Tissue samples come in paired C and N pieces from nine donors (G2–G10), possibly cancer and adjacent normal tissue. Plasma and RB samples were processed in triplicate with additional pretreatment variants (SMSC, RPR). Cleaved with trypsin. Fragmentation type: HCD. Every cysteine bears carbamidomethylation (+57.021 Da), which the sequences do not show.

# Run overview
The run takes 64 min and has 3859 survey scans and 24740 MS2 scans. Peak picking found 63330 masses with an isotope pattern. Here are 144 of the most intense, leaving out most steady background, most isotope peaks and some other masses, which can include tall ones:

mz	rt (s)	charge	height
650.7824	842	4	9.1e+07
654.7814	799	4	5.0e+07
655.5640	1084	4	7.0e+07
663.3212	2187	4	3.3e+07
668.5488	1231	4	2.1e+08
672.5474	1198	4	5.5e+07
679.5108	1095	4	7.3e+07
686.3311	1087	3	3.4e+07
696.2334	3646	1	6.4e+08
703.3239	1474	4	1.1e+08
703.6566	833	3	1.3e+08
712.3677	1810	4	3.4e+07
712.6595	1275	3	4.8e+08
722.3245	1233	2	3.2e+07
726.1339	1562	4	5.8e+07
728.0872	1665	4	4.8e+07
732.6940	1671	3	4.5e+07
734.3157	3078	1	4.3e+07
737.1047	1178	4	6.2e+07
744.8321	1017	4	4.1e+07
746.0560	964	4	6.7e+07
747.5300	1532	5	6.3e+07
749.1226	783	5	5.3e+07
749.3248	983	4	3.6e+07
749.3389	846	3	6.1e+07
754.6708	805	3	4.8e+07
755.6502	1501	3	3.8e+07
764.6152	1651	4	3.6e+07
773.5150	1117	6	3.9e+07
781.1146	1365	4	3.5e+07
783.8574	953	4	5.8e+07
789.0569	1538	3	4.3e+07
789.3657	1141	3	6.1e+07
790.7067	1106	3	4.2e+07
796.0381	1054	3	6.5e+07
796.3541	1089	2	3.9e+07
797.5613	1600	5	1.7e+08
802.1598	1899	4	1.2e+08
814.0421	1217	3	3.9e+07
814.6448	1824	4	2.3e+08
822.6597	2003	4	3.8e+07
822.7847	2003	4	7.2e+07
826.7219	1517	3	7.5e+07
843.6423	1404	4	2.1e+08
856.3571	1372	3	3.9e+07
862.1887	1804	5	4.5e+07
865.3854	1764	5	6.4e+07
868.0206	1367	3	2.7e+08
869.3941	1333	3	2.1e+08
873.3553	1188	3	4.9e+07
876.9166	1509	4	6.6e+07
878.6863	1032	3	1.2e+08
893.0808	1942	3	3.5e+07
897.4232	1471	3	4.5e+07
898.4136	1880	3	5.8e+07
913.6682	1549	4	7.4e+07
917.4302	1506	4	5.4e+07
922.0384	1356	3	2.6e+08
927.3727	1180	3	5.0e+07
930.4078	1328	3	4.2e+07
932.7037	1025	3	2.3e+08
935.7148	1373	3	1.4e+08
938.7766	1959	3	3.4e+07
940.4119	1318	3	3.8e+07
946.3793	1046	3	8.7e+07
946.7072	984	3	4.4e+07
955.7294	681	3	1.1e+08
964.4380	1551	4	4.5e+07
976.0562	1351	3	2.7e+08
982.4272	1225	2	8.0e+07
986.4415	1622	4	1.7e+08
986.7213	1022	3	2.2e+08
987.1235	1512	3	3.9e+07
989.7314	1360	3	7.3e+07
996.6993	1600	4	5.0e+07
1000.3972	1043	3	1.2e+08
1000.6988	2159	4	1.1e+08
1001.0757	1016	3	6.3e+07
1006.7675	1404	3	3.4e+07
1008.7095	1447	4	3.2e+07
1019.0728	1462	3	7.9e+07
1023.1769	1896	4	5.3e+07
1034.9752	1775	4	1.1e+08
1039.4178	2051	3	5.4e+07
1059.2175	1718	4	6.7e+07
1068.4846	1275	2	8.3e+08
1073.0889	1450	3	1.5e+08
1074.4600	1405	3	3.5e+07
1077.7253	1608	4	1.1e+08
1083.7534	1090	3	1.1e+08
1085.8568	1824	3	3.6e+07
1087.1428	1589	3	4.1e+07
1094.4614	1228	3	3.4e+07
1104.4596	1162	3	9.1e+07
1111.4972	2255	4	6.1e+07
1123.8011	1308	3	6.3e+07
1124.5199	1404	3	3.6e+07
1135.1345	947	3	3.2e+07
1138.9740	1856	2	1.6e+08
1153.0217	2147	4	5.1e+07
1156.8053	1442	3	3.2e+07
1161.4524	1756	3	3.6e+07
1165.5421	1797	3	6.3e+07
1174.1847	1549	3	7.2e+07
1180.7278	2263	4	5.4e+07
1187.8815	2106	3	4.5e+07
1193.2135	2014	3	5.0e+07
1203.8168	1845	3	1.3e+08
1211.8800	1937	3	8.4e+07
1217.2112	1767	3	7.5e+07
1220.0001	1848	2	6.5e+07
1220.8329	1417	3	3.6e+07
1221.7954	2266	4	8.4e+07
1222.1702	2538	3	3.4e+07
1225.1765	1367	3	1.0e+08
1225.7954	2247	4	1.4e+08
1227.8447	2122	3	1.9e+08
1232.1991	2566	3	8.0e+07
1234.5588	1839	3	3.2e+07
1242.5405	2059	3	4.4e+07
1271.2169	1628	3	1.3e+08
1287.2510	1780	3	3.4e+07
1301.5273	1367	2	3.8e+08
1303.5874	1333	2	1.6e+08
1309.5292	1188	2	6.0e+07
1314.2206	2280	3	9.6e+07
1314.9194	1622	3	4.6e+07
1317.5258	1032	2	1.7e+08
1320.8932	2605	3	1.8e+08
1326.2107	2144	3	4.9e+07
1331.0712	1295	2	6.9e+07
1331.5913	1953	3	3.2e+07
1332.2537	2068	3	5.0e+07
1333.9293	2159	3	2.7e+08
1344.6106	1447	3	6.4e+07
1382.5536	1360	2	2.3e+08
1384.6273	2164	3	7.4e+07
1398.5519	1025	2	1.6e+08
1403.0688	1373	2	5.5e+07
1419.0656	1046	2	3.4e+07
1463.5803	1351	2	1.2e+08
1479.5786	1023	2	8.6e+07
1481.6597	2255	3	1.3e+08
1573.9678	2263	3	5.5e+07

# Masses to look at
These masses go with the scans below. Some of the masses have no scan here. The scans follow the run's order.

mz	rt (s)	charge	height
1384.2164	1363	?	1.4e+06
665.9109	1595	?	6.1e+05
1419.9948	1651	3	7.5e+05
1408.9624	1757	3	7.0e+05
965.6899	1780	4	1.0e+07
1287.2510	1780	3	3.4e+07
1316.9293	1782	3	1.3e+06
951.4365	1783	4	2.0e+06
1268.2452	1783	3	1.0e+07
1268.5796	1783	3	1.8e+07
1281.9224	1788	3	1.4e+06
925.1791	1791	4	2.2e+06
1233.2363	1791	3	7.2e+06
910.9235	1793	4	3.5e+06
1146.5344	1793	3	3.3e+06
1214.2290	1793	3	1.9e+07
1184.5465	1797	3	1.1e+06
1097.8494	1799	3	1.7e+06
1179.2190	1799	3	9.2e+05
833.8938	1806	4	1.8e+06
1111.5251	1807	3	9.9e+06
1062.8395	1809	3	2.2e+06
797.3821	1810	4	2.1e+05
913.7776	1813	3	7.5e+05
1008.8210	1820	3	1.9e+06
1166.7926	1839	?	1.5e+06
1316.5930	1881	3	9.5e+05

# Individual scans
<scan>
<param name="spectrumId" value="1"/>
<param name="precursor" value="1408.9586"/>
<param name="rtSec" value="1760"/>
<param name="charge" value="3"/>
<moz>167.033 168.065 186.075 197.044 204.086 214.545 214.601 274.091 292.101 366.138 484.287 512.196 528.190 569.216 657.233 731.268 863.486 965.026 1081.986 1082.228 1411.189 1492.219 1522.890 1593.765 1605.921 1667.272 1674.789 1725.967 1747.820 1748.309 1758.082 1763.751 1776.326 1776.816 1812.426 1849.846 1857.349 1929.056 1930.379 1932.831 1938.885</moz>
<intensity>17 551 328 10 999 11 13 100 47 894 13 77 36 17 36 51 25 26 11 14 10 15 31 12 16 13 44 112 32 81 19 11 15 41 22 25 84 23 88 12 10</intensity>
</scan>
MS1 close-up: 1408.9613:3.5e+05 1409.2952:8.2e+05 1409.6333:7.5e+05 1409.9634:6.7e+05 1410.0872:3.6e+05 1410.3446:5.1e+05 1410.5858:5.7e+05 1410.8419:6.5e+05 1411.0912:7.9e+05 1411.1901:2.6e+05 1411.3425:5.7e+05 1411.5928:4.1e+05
Candidate: unidentified

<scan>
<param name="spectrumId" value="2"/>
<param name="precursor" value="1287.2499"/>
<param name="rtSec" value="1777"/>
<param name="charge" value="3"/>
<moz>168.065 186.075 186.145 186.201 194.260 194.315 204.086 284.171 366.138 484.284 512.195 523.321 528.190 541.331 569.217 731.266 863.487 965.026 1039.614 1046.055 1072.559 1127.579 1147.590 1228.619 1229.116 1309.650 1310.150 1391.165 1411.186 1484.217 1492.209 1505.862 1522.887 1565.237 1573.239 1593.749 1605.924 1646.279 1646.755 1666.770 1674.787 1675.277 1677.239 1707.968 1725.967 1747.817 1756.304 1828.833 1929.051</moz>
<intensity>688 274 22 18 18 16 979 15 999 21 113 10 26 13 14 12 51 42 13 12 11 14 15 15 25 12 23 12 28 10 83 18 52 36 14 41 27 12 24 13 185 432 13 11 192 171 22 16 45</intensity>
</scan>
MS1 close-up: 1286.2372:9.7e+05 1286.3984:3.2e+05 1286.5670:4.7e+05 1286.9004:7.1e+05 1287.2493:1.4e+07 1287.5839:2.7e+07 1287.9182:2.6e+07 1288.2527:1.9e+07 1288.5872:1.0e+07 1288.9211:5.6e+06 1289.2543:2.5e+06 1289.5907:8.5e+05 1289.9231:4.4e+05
Candidate: VVTVAALGTN(HexNAc6Hex6Fuc1)ISIHK - good
Assignments:
- HexNAc-2H2O oxonium, 168.065
- HexNAc-H2O oxonium, 186.075
- HexNAc oxonium, 204.086
- y2, 284.171
- HexHexNAc oxonium, 366.138
- y4, 484.284
- HexHexNAcFuc oxonium, 512.195
- b6-H2O, 523.321
- Hex2HexNAc oxonium, 528.190
- b6, 541.331
- Y1^2, 863.487
- Y2^2, 965.026
- b11, 1039.614
- Y3^2, 1046.055
- Y0, 1522.887
- Y1, 1725.967
- Y2, 1929.051

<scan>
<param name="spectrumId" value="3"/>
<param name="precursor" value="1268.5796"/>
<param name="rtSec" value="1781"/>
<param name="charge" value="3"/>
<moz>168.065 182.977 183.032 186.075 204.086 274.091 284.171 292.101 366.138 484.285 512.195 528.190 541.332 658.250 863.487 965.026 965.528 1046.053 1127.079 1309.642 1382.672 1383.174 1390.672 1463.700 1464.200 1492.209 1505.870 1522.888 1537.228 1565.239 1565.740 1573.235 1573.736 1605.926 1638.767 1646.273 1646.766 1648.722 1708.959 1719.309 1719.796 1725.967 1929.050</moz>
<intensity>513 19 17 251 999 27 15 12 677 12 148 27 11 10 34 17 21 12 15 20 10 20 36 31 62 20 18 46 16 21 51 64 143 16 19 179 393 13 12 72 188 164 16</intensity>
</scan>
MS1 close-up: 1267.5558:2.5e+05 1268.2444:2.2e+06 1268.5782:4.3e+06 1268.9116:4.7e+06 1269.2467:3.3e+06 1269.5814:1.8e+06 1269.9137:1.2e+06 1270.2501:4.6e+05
Candidate: VVTVAALGTNISIHK carrying about 2280 Da of N-glycan of unsettled composition, taking the precursor as the M+1 isotope peak - good
Assignments:
- HexNAc-2H2O oxonium, 168.065
- HexNAc-H2O oxonium, 186.075
- HexNAc oxonium, 204.086
- y2, 284.171
- HexHexNAc oxonium, 366.138
- y4, 484.285
- HexHexNAcFuc oxonium, 512.195
- Hex2HexNAc oxonium, 528.190
- b6, 541.332
- Y1^2, 863.487
- Y2^2, 965.026
- y9-NH3, 965.528
- Y3^2, 1046.053
- Y4^2, 1127.079
- Y0, 1522.888
- Y1, 1725.967
- Y2, 1929.050

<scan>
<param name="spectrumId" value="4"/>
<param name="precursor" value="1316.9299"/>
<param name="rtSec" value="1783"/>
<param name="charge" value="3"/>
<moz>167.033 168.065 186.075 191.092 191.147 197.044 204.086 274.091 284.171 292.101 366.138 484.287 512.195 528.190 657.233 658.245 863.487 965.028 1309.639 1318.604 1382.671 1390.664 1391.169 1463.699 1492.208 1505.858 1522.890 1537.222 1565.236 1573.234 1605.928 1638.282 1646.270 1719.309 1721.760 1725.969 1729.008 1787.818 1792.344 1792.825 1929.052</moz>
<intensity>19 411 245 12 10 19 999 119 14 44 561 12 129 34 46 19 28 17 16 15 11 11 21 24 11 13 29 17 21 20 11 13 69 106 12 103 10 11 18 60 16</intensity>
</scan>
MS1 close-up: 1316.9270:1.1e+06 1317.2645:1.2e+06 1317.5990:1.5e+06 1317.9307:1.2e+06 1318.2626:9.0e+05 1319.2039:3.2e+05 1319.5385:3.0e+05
Candidate: none found

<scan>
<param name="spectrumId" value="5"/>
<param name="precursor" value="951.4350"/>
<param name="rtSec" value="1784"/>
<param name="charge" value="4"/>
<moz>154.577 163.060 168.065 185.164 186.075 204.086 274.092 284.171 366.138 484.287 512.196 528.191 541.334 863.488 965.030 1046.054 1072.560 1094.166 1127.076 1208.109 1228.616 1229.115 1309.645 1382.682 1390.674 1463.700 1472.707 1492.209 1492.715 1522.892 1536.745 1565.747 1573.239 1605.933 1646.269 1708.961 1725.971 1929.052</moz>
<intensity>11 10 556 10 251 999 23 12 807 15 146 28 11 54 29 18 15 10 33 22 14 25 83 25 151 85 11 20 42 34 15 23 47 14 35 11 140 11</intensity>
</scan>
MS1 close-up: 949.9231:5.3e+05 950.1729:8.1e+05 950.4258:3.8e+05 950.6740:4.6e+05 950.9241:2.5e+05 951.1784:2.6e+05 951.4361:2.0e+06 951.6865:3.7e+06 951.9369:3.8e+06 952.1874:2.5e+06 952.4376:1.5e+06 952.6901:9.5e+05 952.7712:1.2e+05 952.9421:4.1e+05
Candidate: VVTVAALGTNISIHK with an N-glycan of about 2280 Da, composition not settled - good
Assignments:
- HexNAc-2H2O oxonium, 168.065
- HexNAc-H2O oxonium, 186.075
- HexNAc oxonium, 204.086
- y2, 284.171
- HexHexNAc oxonium, 366.138
- y4, 484.287
- HexHexNAcFuc oxonium, 512.196
- Hex2HexNAc oxonium, 528.191
- b6, 541.334
- Y1^2, 863.488
- Y2^2, 965.030
- Y3^2, 1046.054
- Y4^2, 1127.076
- Y5^2, 1208.109
- Y0, 1522.892
- Y1, 1725.971
- Y2, 1929.052

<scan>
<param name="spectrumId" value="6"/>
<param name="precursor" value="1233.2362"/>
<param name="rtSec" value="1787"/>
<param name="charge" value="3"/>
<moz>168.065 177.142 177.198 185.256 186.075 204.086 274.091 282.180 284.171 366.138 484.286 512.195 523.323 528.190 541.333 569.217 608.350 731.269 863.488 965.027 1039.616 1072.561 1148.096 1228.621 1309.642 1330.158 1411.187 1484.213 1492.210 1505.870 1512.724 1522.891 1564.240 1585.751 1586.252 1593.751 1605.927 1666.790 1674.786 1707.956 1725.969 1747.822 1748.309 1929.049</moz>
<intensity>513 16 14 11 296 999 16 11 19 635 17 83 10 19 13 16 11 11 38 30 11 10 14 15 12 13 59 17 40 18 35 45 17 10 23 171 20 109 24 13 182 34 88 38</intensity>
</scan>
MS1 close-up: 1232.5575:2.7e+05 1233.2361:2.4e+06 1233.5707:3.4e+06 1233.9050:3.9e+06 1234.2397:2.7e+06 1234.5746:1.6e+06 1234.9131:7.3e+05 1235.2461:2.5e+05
Candidate: VVTVAALGTN(HexNAc6Hex5Fuc1)ISIHK - good
Assignments:
- HexNAc-2H2O oxonium, 168.065
- HexNAc-H2O oxonium, 186.075
- HexNAc oxonium, 204.086
- b3-H2O, 282.180
- y2, 284.171
- HexHexNAc oxonium, 366.138
- y4, 484.286
- HexHexNAcFuc oxonium, 512.195
- b6-H2O, 523.323
- Hex2HexNAc oxonium, 528.190
- b6, 541.333
- Y1^2, 863.488
- Y2^2, 965.027
- b11, 1039.616
- Y0, 1522.891
- Y1, 1725.969
- Y2, 1929.049

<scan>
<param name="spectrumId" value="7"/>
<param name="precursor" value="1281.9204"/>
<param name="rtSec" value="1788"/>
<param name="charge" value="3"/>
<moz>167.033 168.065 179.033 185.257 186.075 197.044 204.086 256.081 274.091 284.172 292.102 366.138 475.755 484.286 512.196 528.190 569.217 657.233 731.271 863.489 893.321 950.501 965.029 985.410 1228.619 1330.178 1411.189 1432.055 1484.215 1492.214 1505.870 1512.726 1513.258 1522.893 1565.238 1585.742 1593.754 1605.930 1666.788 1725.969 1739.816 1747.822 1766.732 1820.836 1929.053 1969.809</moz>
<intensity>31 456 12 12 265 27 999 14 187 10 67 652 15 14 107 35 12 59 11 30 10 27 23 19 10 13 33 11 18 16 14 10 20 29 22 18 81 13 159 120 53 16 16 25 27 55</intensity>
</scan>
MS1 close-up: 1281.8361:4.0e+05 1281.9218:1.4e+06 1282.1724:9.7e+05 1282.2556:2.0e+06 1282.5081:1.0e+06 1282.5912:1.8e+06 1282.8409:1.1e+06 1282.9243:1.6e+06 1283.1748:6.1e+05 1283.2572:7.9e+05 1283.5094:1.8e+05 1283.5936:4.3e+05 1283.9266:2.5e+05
Candidate: no peptide assigned

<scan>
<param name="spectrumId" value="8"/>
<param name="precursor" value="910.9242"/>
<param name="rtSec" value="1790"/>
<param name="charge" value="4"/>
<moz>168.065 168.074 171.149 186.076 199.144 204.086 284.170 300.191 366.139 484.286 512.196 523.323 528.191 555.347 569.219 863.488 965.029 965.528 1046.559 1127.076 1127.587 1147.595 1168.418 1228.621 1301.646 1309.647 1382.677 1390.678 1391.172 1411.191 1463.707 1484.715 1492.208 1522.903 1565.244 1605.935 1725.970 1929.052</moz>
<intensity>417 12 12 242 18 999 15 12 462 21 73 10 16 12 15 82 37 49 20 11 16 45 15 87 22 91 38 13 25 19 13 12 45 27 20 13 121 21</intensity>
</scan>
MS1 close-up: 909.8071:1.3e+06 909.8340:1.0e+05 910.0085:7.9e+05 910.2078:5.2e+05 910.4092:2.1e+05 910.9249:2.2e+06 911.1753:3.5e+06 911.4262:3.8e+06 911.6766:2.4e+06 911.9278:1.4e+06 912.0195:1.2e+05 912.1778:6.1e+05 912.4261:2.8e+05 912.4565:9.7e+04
Candidate: VVTVAALGTNISIHK plus an N-glycan near 2118 Da; its composition is open - good
Assignments:
- HexNAc-2H2O oxonium, 168.065
- a2, 171.149
- HexNAc-H2O oxonium, 186.076
- b2, 199.144
- HexNAc oxonium, 204.086
- y2, 284.170
- b3, 300.191
- HexHexNAc oxonium, 366.139
- y4, 484.286
- HexHexNAcFuc oxonium, 512.196
- b6-H2O, 523.323
- Hex2HexNAc oxonium, 528.191
- Y1^2, 863.488
- Y2^2, 965.029
- y9-NH3, 965.528
- Y4^2, 1127.076
- Y4^2 isotope, 1127.587
- Y0, 1522.903
- Y1, 1725.970
- Y2, 1929.052

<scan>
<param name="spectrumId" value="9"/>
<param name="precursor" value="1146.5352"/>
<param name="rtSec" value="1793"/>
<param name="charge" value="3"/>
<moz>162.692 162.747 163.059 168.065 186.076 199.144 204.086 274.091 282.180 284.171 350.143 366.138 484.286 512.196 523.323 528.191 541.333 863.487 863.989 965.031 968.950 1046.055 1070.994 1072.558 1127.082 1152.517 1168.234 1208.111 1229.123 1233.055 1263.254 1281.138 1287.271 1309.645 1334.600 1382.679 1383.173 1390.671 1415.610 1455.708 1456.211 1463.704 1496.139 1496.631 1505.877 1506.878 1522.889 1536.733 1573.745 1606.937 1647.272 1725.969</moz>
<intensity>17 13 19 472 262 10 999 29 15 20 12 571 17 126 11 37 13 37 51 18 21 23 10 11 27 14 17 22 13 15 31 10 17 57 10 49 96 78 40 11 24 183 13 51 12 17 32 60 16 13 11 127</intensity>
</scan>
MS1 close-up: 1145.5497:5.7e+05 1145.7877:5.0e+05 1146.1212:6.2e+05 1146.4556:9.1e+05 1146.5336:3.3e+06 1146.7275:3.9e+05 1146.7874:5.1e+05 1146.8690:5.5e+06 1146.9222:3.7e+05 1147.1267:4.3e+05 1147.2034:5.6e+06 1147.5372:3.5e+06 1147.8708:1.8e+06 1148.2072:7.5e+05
Candidate: VVTVAALGTNISIHK plus an N-glycan near 1915 Da; its composition is open - good
Assignments:
- HexNAc-2H2O oxonium, 168.065
- HexNAc-H2O oxonium, 186.076
- b2, 199.144
- HexNAc oxonium, 204.086
- b3-H2O, 282.180
- y2, 284.171
- HexHexNAc oxonium, 366.138
- y4, 484.286
- HexHexNAcFuc oxonium, 512.196
- b6-H2O, 523.323
- Hex2HexNAc oxonium, 528.191
- b6, 541.333
- Y1^2, 863.487
- Y1^2 isotope, 863.989
- Y2^2, 965.031
- Y3^2, 1046.055
- Y4^2, 1127.082
- Y5^2, 1208.111
- Y0, 1522.889
- Y1, 1725.969

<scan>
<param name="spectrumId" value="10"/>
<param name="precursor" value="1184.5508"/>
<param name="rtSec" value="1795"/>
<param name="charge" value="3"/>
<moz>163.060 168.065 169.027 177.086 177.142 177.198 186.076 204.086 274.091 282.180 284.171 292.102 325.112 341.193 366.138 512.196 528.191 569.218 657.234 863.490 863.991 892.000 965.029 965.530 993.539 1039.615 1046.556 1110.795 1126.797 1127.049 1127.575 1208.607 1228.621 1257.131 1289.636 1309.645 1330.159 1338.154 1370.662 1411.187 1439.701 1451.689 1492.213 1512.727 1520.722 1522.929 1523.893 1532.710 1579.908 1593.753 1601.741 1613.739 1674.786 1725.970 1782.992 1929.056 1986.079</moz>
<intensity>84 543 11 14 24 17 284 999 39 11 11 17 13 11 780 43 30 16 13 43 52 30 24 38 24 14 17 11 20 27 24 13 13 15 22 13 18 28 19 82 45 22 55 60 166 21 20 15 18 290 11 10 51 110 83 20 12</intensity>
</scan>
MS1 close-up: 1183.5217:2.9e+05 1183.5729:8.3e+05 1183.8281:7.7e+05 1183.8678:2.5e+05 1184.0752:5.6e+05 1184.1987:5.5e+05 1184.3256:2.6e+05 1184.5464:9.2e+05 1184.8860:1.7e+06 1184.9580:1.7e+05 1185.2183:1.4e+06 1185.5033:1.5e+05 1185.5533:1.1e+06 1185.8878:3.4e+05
Candidate: no reliable match

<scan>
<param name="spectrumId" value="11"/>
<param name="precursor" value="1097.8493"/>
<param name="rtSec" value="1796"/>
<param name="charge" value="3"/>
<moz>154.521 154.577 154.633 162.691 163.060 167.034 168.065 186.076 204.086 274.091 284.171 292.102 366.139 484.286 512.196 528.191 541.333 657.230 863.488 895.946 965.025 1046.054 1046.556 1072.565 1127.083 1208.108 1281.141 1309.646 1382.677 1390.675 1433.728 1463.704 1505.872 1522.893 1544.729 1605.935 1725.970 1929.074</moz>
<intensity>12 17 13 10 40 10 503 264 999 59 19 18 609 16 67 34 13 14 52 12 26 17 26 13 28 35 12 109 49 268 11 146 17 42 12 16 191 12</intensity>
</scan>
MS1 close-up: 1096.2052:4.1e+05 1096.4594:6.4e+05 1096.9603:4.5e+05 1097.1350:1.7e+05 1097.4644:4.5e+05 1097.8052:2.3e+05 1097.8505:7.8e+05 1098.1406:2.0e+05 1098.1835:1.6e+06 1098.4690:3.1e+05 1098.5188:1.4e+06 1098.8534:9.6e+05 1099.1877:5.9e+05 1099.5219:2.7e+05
Candidate: VVTVAALGTNISIHK plus an N-glycan near 1769 Da; its composition is open - good
Assignments:
- HexNAc-2H2O oxonium, 168.065
- HexNAc-H2O oxonium, 186.076
- HexNAc oxonium, 204.086
- y2, 284.171
- HexHexNAc oxonium, 366.139
- y4, 484.286
- HexHexNAcFuc oxonium, 512.196
- Hex2HexNAc oxonium, 528.191
- b6, 541.333
- Y1^2, 863.488
- Y2^2, 965.025
- Y3^2, 1046.054
- Y3^2 isotope, 1046.556
- Y4^2, 1127.083
- Y5^2, 1208.108
- Y0, 1522.893
- Y1, 1725.970
- Y2, 1929.074

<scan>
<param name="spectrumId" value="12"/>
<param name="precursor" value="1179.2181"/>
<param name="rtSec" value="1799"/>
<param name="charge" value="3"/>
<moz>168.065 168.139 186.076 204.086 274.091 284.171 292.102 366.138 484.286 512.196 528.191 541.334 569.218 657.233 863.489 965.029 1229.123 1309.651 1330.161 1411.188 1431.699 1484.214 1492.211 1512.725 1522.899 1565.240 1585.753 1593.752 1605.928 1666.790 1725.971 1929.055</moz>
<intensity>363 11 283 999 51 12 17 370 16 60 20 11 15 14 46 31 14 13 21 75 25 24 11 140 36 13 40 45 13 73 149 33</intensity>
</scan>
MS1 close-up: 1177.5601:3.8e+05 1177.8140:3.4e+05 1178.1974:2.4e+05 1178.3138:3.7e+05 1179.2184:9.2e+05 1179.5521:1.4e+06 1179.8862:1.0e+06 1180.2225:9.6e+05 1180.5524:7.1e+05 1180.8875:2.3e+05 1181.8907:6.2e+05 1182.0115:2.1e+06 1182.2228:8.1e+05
Candidate: VVTVAALGTNISIHK, glycosylated (about 2013 Da of glycan, composition uncertain) - good
Assignments:
- HexNAc-2H2O oxonium, 168.065
- HexNAc-H2O oxonium, 186.076
- HexNAc oxonium, 204.086
- y2, 284.171
- HexHexNAc oxonium, 366.138
- y4, 484.286
- HexHexNAcFuc oxonium, 512.196
- Hex2HexNAc oxonium, 528.191
- b6, 541.334
- Y1^2, 863.489
- Y2^2, 965.029
- Y0, 1522.899
- Y1, 1725.971
- Y2, 1929.055

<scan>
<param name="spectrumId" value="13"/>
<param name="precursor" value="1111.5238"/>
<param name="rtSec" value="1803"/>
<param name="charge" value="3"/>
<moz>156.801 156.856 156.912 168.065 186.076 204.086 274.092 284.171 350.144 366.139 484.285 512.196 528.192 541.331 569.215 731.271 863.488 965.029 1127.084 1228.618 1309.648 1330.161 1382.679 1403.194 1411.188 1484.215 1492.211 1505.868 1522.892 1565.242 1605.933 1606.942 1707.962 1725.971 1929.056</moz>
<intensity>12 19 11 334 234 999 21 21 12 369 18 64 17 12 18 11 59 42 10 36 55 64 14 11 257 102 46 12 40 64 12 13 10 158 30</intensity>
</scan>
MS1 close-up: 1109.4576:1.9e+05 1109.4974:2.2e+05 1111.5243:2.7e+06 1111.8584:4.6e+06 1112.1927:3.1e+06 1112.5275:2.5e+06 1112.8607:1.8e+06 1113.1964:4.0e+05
Candidate: VVTVAALGTN(HexNAc5Hex4Fuc1)ISIHK - good
Assignments:
- HexNAc-2H2O oxonium, 168.065
- HexNAc-H2O oxonium, 186.076
- HexNAc oxonium, 204.086
- y2, 284.171
- HexHexNAc oxonium, 366.139
- y4, 484.285
- HexHexNAcFuc oxonium, 512.196
- Hex2HexNAc oxonium, 528.192
- b6, 541.331
- Y1^2, 863.488
- Y2^2, 965.029
- Y4^2, 1127.084
- Y0, 1522.892
- Y1, 1725.971
- Y2, 1929.056

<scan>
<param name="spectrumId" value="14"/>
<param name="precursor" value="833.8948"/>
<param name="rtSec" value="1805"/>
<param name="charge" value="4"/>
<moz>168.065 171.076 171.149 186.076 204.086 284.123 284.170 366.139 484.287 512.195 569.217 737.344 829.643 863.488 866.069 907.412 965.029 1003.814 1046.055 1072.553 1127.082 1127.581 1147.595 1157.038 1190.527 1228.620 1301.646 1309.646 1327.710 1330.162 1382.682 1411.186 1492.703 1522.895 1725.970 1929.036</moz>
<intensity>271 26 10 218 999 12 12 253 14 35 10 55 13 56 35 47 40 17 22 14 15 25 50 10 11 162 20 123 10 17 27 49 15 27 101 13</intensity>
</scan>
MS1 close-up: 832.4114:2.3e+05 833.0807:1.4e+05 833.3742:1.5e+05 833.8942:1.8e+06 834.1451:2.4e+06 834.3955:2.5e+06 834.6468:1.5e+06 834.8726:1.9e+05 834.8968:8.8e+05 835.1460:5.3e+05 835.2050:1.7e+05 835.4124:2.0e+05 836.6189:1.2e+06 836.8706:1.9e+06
Candidate: unassigned

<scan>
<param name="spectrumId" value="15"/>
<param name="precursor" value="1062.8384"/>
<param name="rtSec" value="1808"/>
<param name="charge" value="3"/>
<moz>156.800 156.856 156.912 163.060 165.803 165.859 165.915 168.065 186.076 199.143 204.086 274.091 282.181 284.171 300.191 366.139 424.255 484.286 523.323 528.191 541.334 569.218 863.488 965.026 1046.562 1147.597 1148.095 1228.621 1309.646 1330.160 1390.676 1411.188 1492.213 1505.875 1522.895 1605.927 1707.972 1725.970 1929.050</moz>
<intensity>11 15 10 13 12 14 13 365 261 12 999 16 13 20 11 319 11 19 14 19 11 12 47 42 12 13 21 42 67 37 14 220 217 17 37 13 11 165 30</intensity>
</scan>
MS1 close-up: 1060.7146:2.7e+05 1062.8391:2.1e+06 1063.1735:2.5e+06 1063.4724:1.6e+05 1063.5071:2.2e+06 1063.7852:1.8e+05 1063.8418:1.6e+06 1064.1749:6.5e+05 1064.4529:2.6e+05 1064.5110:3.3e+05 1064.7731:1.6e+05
Candidate: VVTVAALGTN(HexNAc5Hex4)ISIHK - good
Assignments:
- HexNAc-2H2O oxonium, 168.065
- HexNAc-H2O oxonium, 186.076
- b2, 199.143
- HexNAc oxonium, 204.086
- b3-H2O, 282.181
- y2, 284.171
- b3, 300.191
- HexHexNAc oxonium, 366.139
- y4, 484.286
- b6-H2O, 523.323
- Hex2HexNAc oxonium, 528.191
- b6, 541.334
- Y1^2, 863.488
- Y2^2, 965.026
- Y0, 1522.895
- Y1, 1725.970
- Y2, 1929.050

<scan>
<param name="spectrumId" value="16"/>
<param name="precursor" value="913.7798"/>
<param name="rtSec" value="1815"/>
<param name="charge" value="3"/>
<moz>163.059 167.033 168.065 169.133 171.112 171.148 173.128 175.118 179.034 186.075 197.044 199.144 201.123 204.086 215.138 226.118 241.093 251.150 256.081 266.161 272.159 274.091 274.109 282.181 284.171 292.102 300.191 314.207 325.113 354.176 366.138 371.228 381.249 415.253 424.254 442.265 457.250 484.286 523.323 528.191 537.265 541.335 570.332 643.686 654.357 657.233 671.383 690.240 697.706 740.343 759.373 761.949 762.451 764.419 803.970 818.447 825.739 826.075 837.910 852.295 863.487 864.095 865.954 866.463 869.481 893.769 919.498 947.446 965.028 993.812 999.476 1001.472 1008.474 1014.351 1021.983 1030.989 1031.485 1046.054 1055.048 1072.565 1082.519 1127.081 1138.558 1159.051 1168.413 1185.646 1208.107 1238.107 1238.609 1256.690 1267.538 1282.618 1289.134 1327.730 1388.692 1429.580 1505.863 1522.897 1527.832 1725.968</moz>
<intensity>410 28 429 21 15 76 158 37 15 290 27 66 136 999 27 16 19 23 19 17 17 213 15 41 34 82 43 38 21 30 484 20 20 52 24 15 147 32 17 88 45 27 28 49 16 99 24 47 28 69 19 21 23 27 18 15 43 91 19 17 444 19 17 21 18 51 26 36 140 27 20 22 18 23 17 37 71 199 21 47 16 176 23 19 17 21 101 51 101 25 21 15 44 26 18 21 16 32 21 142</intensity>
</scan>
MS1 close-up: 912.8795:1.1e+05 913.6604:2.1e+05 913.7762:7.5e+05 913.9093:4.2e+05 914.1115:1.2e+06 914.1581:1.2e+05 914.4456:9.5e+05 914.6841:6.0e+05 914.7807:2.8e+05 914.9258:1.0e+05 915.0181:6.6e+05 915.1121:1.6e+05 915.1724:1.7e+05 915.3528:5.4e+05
Candidate: VVTVAALGTNISIHK with an N-glycan of about 1216 Da, composition not settled - good
Assignments:
- HexNAc-2H2O oxonium, 168.065
- int. VA, 171.112
- a2, 171.148
- int. VT-CO, 173.128
- HexNAc-H2O oxonium, 186.075
- b2, 199.144
- int. VT, 201.123
- HexNAc oxonium, 204.086
- int. IH, 251.150
- y2-H2O, 266.161
- int. TVA, 272.159
- b3-H2O, 282.181
- y2, 284.171
- b3, 300.191
- int. ISI, 314.207
- HexHexNAc oxonium, 366.138
- int. VTVA, 371.228
- b4-H2O, 381.249
- y4, 484.286
- b6-H2O, 523.323
- Hex2HexNAc oxonium, 528.191
- b6, 541.335
- Y2^3, 643.686
- Y3^3, 697.706
- Y0^2, 761.949
- Y0^2 isotope, 762.451
- Y1^2, 863.487
- y8, 869.481
- Y2^2, 965.028
- Y3^2, 1046.054
- Y4^2, 1127.081
- Y5^2, 1208.107
- Y0, 1522.897
- Y1, 1725.968

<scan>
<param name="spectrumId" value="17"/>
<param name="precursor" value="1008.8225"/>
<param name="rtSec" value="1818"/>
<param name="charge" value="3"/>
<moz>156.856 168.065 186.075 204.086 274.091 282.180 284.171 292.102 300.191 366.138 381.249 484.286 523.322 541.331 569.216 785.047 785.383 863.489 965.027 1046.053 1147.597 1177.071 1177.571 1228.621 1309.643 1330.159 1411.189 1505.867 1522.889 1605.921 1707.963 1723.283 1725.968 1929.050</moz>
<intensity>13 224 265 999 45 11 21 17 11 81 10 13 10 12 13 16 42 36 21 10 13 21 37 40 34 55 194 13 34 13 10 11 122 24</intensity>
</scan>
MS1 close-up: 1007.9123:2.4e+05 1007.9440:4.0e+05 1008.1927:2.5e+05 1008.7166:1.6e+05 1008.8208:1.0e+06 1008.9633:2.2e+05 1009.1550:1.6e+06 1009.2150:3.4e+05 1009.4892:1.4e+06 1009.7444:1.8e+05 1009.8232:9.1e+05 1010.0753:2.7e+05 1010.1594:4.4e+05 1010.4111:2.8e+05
Candidate: VVTVAALGTNISIHK carrying about 1502 Da of N-glycan of unsettled composition - good
Assignments:
- HexNAc-2H2O oxonium, 168.065
- HexNAc-H2O oxonium, 186.075
- HexNAc oxonium, 204.086
- b3-H2O, 282.180
- y2, 284.171
- b3, 300.191
- HexHexNAc oxonium, 366.138
- b4-H2O, 381.249
- y4, 484.286
- b6-H2O, 523.322
- b6, 541.331
- Y1^2, 863.489
- Y2^2, 965.027
- Y3^2, 1046.053
- Y0, 1522.889
- Y1, 1725.968
- Y2, 1929.050

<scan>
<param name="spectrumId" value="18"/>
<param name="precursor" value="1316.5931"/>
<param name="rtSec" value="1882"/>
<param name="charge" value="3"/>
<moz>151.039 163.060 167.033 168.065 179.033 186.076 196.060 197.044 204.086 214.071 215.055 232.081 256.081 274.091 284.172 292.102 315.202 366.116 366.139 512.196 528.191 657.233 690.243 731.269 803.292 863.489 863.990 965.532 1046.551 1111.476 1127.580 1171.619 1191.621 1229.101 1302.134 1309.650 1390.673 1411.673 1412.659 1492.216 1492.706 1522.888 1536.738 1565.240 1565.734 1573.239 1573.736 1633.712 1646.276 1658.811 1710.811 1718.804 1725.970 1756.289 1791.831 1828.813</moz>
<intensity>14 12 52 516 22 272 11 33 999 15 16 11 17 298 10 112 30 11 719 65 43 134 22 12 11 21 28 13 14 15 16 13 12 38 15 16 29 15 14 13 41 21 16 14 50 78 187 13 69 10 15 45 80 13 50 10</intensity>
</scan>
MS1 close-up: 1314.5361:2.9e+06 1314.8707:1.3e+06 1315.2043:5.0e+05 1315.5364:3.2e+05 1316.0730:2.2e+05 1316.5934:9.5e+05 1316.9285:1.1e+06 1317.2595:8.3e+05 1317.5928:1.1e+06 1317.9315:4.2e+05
Candidate: no confident match

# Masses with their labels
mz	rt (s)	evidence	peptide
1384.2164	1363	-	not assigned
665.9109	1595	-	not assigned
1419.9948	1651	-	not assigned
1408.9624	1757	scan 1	not assigned
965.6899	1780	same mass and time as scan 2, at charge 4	VVTVAALGTN(HexNAc6Hex6Fuc1)ISIHK
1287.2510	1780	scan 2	VVTVAALGTN(HexNAc6Hex6Fuc1)ISIHK
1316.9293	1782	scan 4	not assigned
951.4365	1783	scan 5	VVTVAALGTNISIHK carrying about 2280 Da of N-glycan of unsettled composition
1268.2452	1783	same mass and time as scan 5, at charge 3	VVTVAALGTNISIHK with an N-glycan of about 2280 Da, composition not settled
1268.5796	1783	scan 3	VVTVAALGTNISIHK carrying about 2280 Da of N-glycan of unsettled composition, taking the precursor as the M+1 isotope peak
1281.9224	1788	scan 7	not assigned
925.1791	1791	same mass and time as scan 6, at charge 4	VVTVAALGTN(HexNAc6Hex5Fuc1)ISIHK
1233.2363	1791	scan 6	VVTVAALGTN(HexNAc6Hex5Fuc1)ISIHK
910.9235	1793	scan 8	VVTVAALGTNISIHK with an N-glycan of about 2118 Da, composition not settled
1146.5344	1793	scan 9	VVTVAALGTNISIHK carrying about 1915 Da of N-glycan of unsettled composition
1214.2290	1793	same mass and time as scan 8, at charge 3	VVTVAALGTNISIHK carrying about 2118 Da of N-glycan of unsettled composition
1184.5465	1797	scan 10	not assigned
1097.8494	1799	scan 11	VVTVAALGTNISIHK plus an N-glycan near 1769 Da; its composition is open
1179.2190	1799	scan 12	VVTVAALGTNISIHK, glycosylated (about 2013 Da of glycan, composition uncertain)
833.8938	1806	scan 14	not assigned
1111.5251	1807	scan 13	VVTVAALGTN(HexNAc5Hex4Fuc1)ISIHK
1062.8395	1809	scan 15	VVTVAALGTN(HexNAc5Hex4)ISIHK
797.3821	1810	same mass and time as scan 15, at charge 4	VVTVAALGTN(HexNAc5Hex4)ISIHK
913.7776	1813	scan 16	VVTVAALGTNISIHK with an N-glycan of about 1216 Da, composition not settled
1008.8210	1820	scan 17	VVTVAALGTNISIHK with an N-glycan of about 1502 Da, composition not settled
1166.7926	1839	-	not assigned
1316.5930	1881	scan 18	not assigned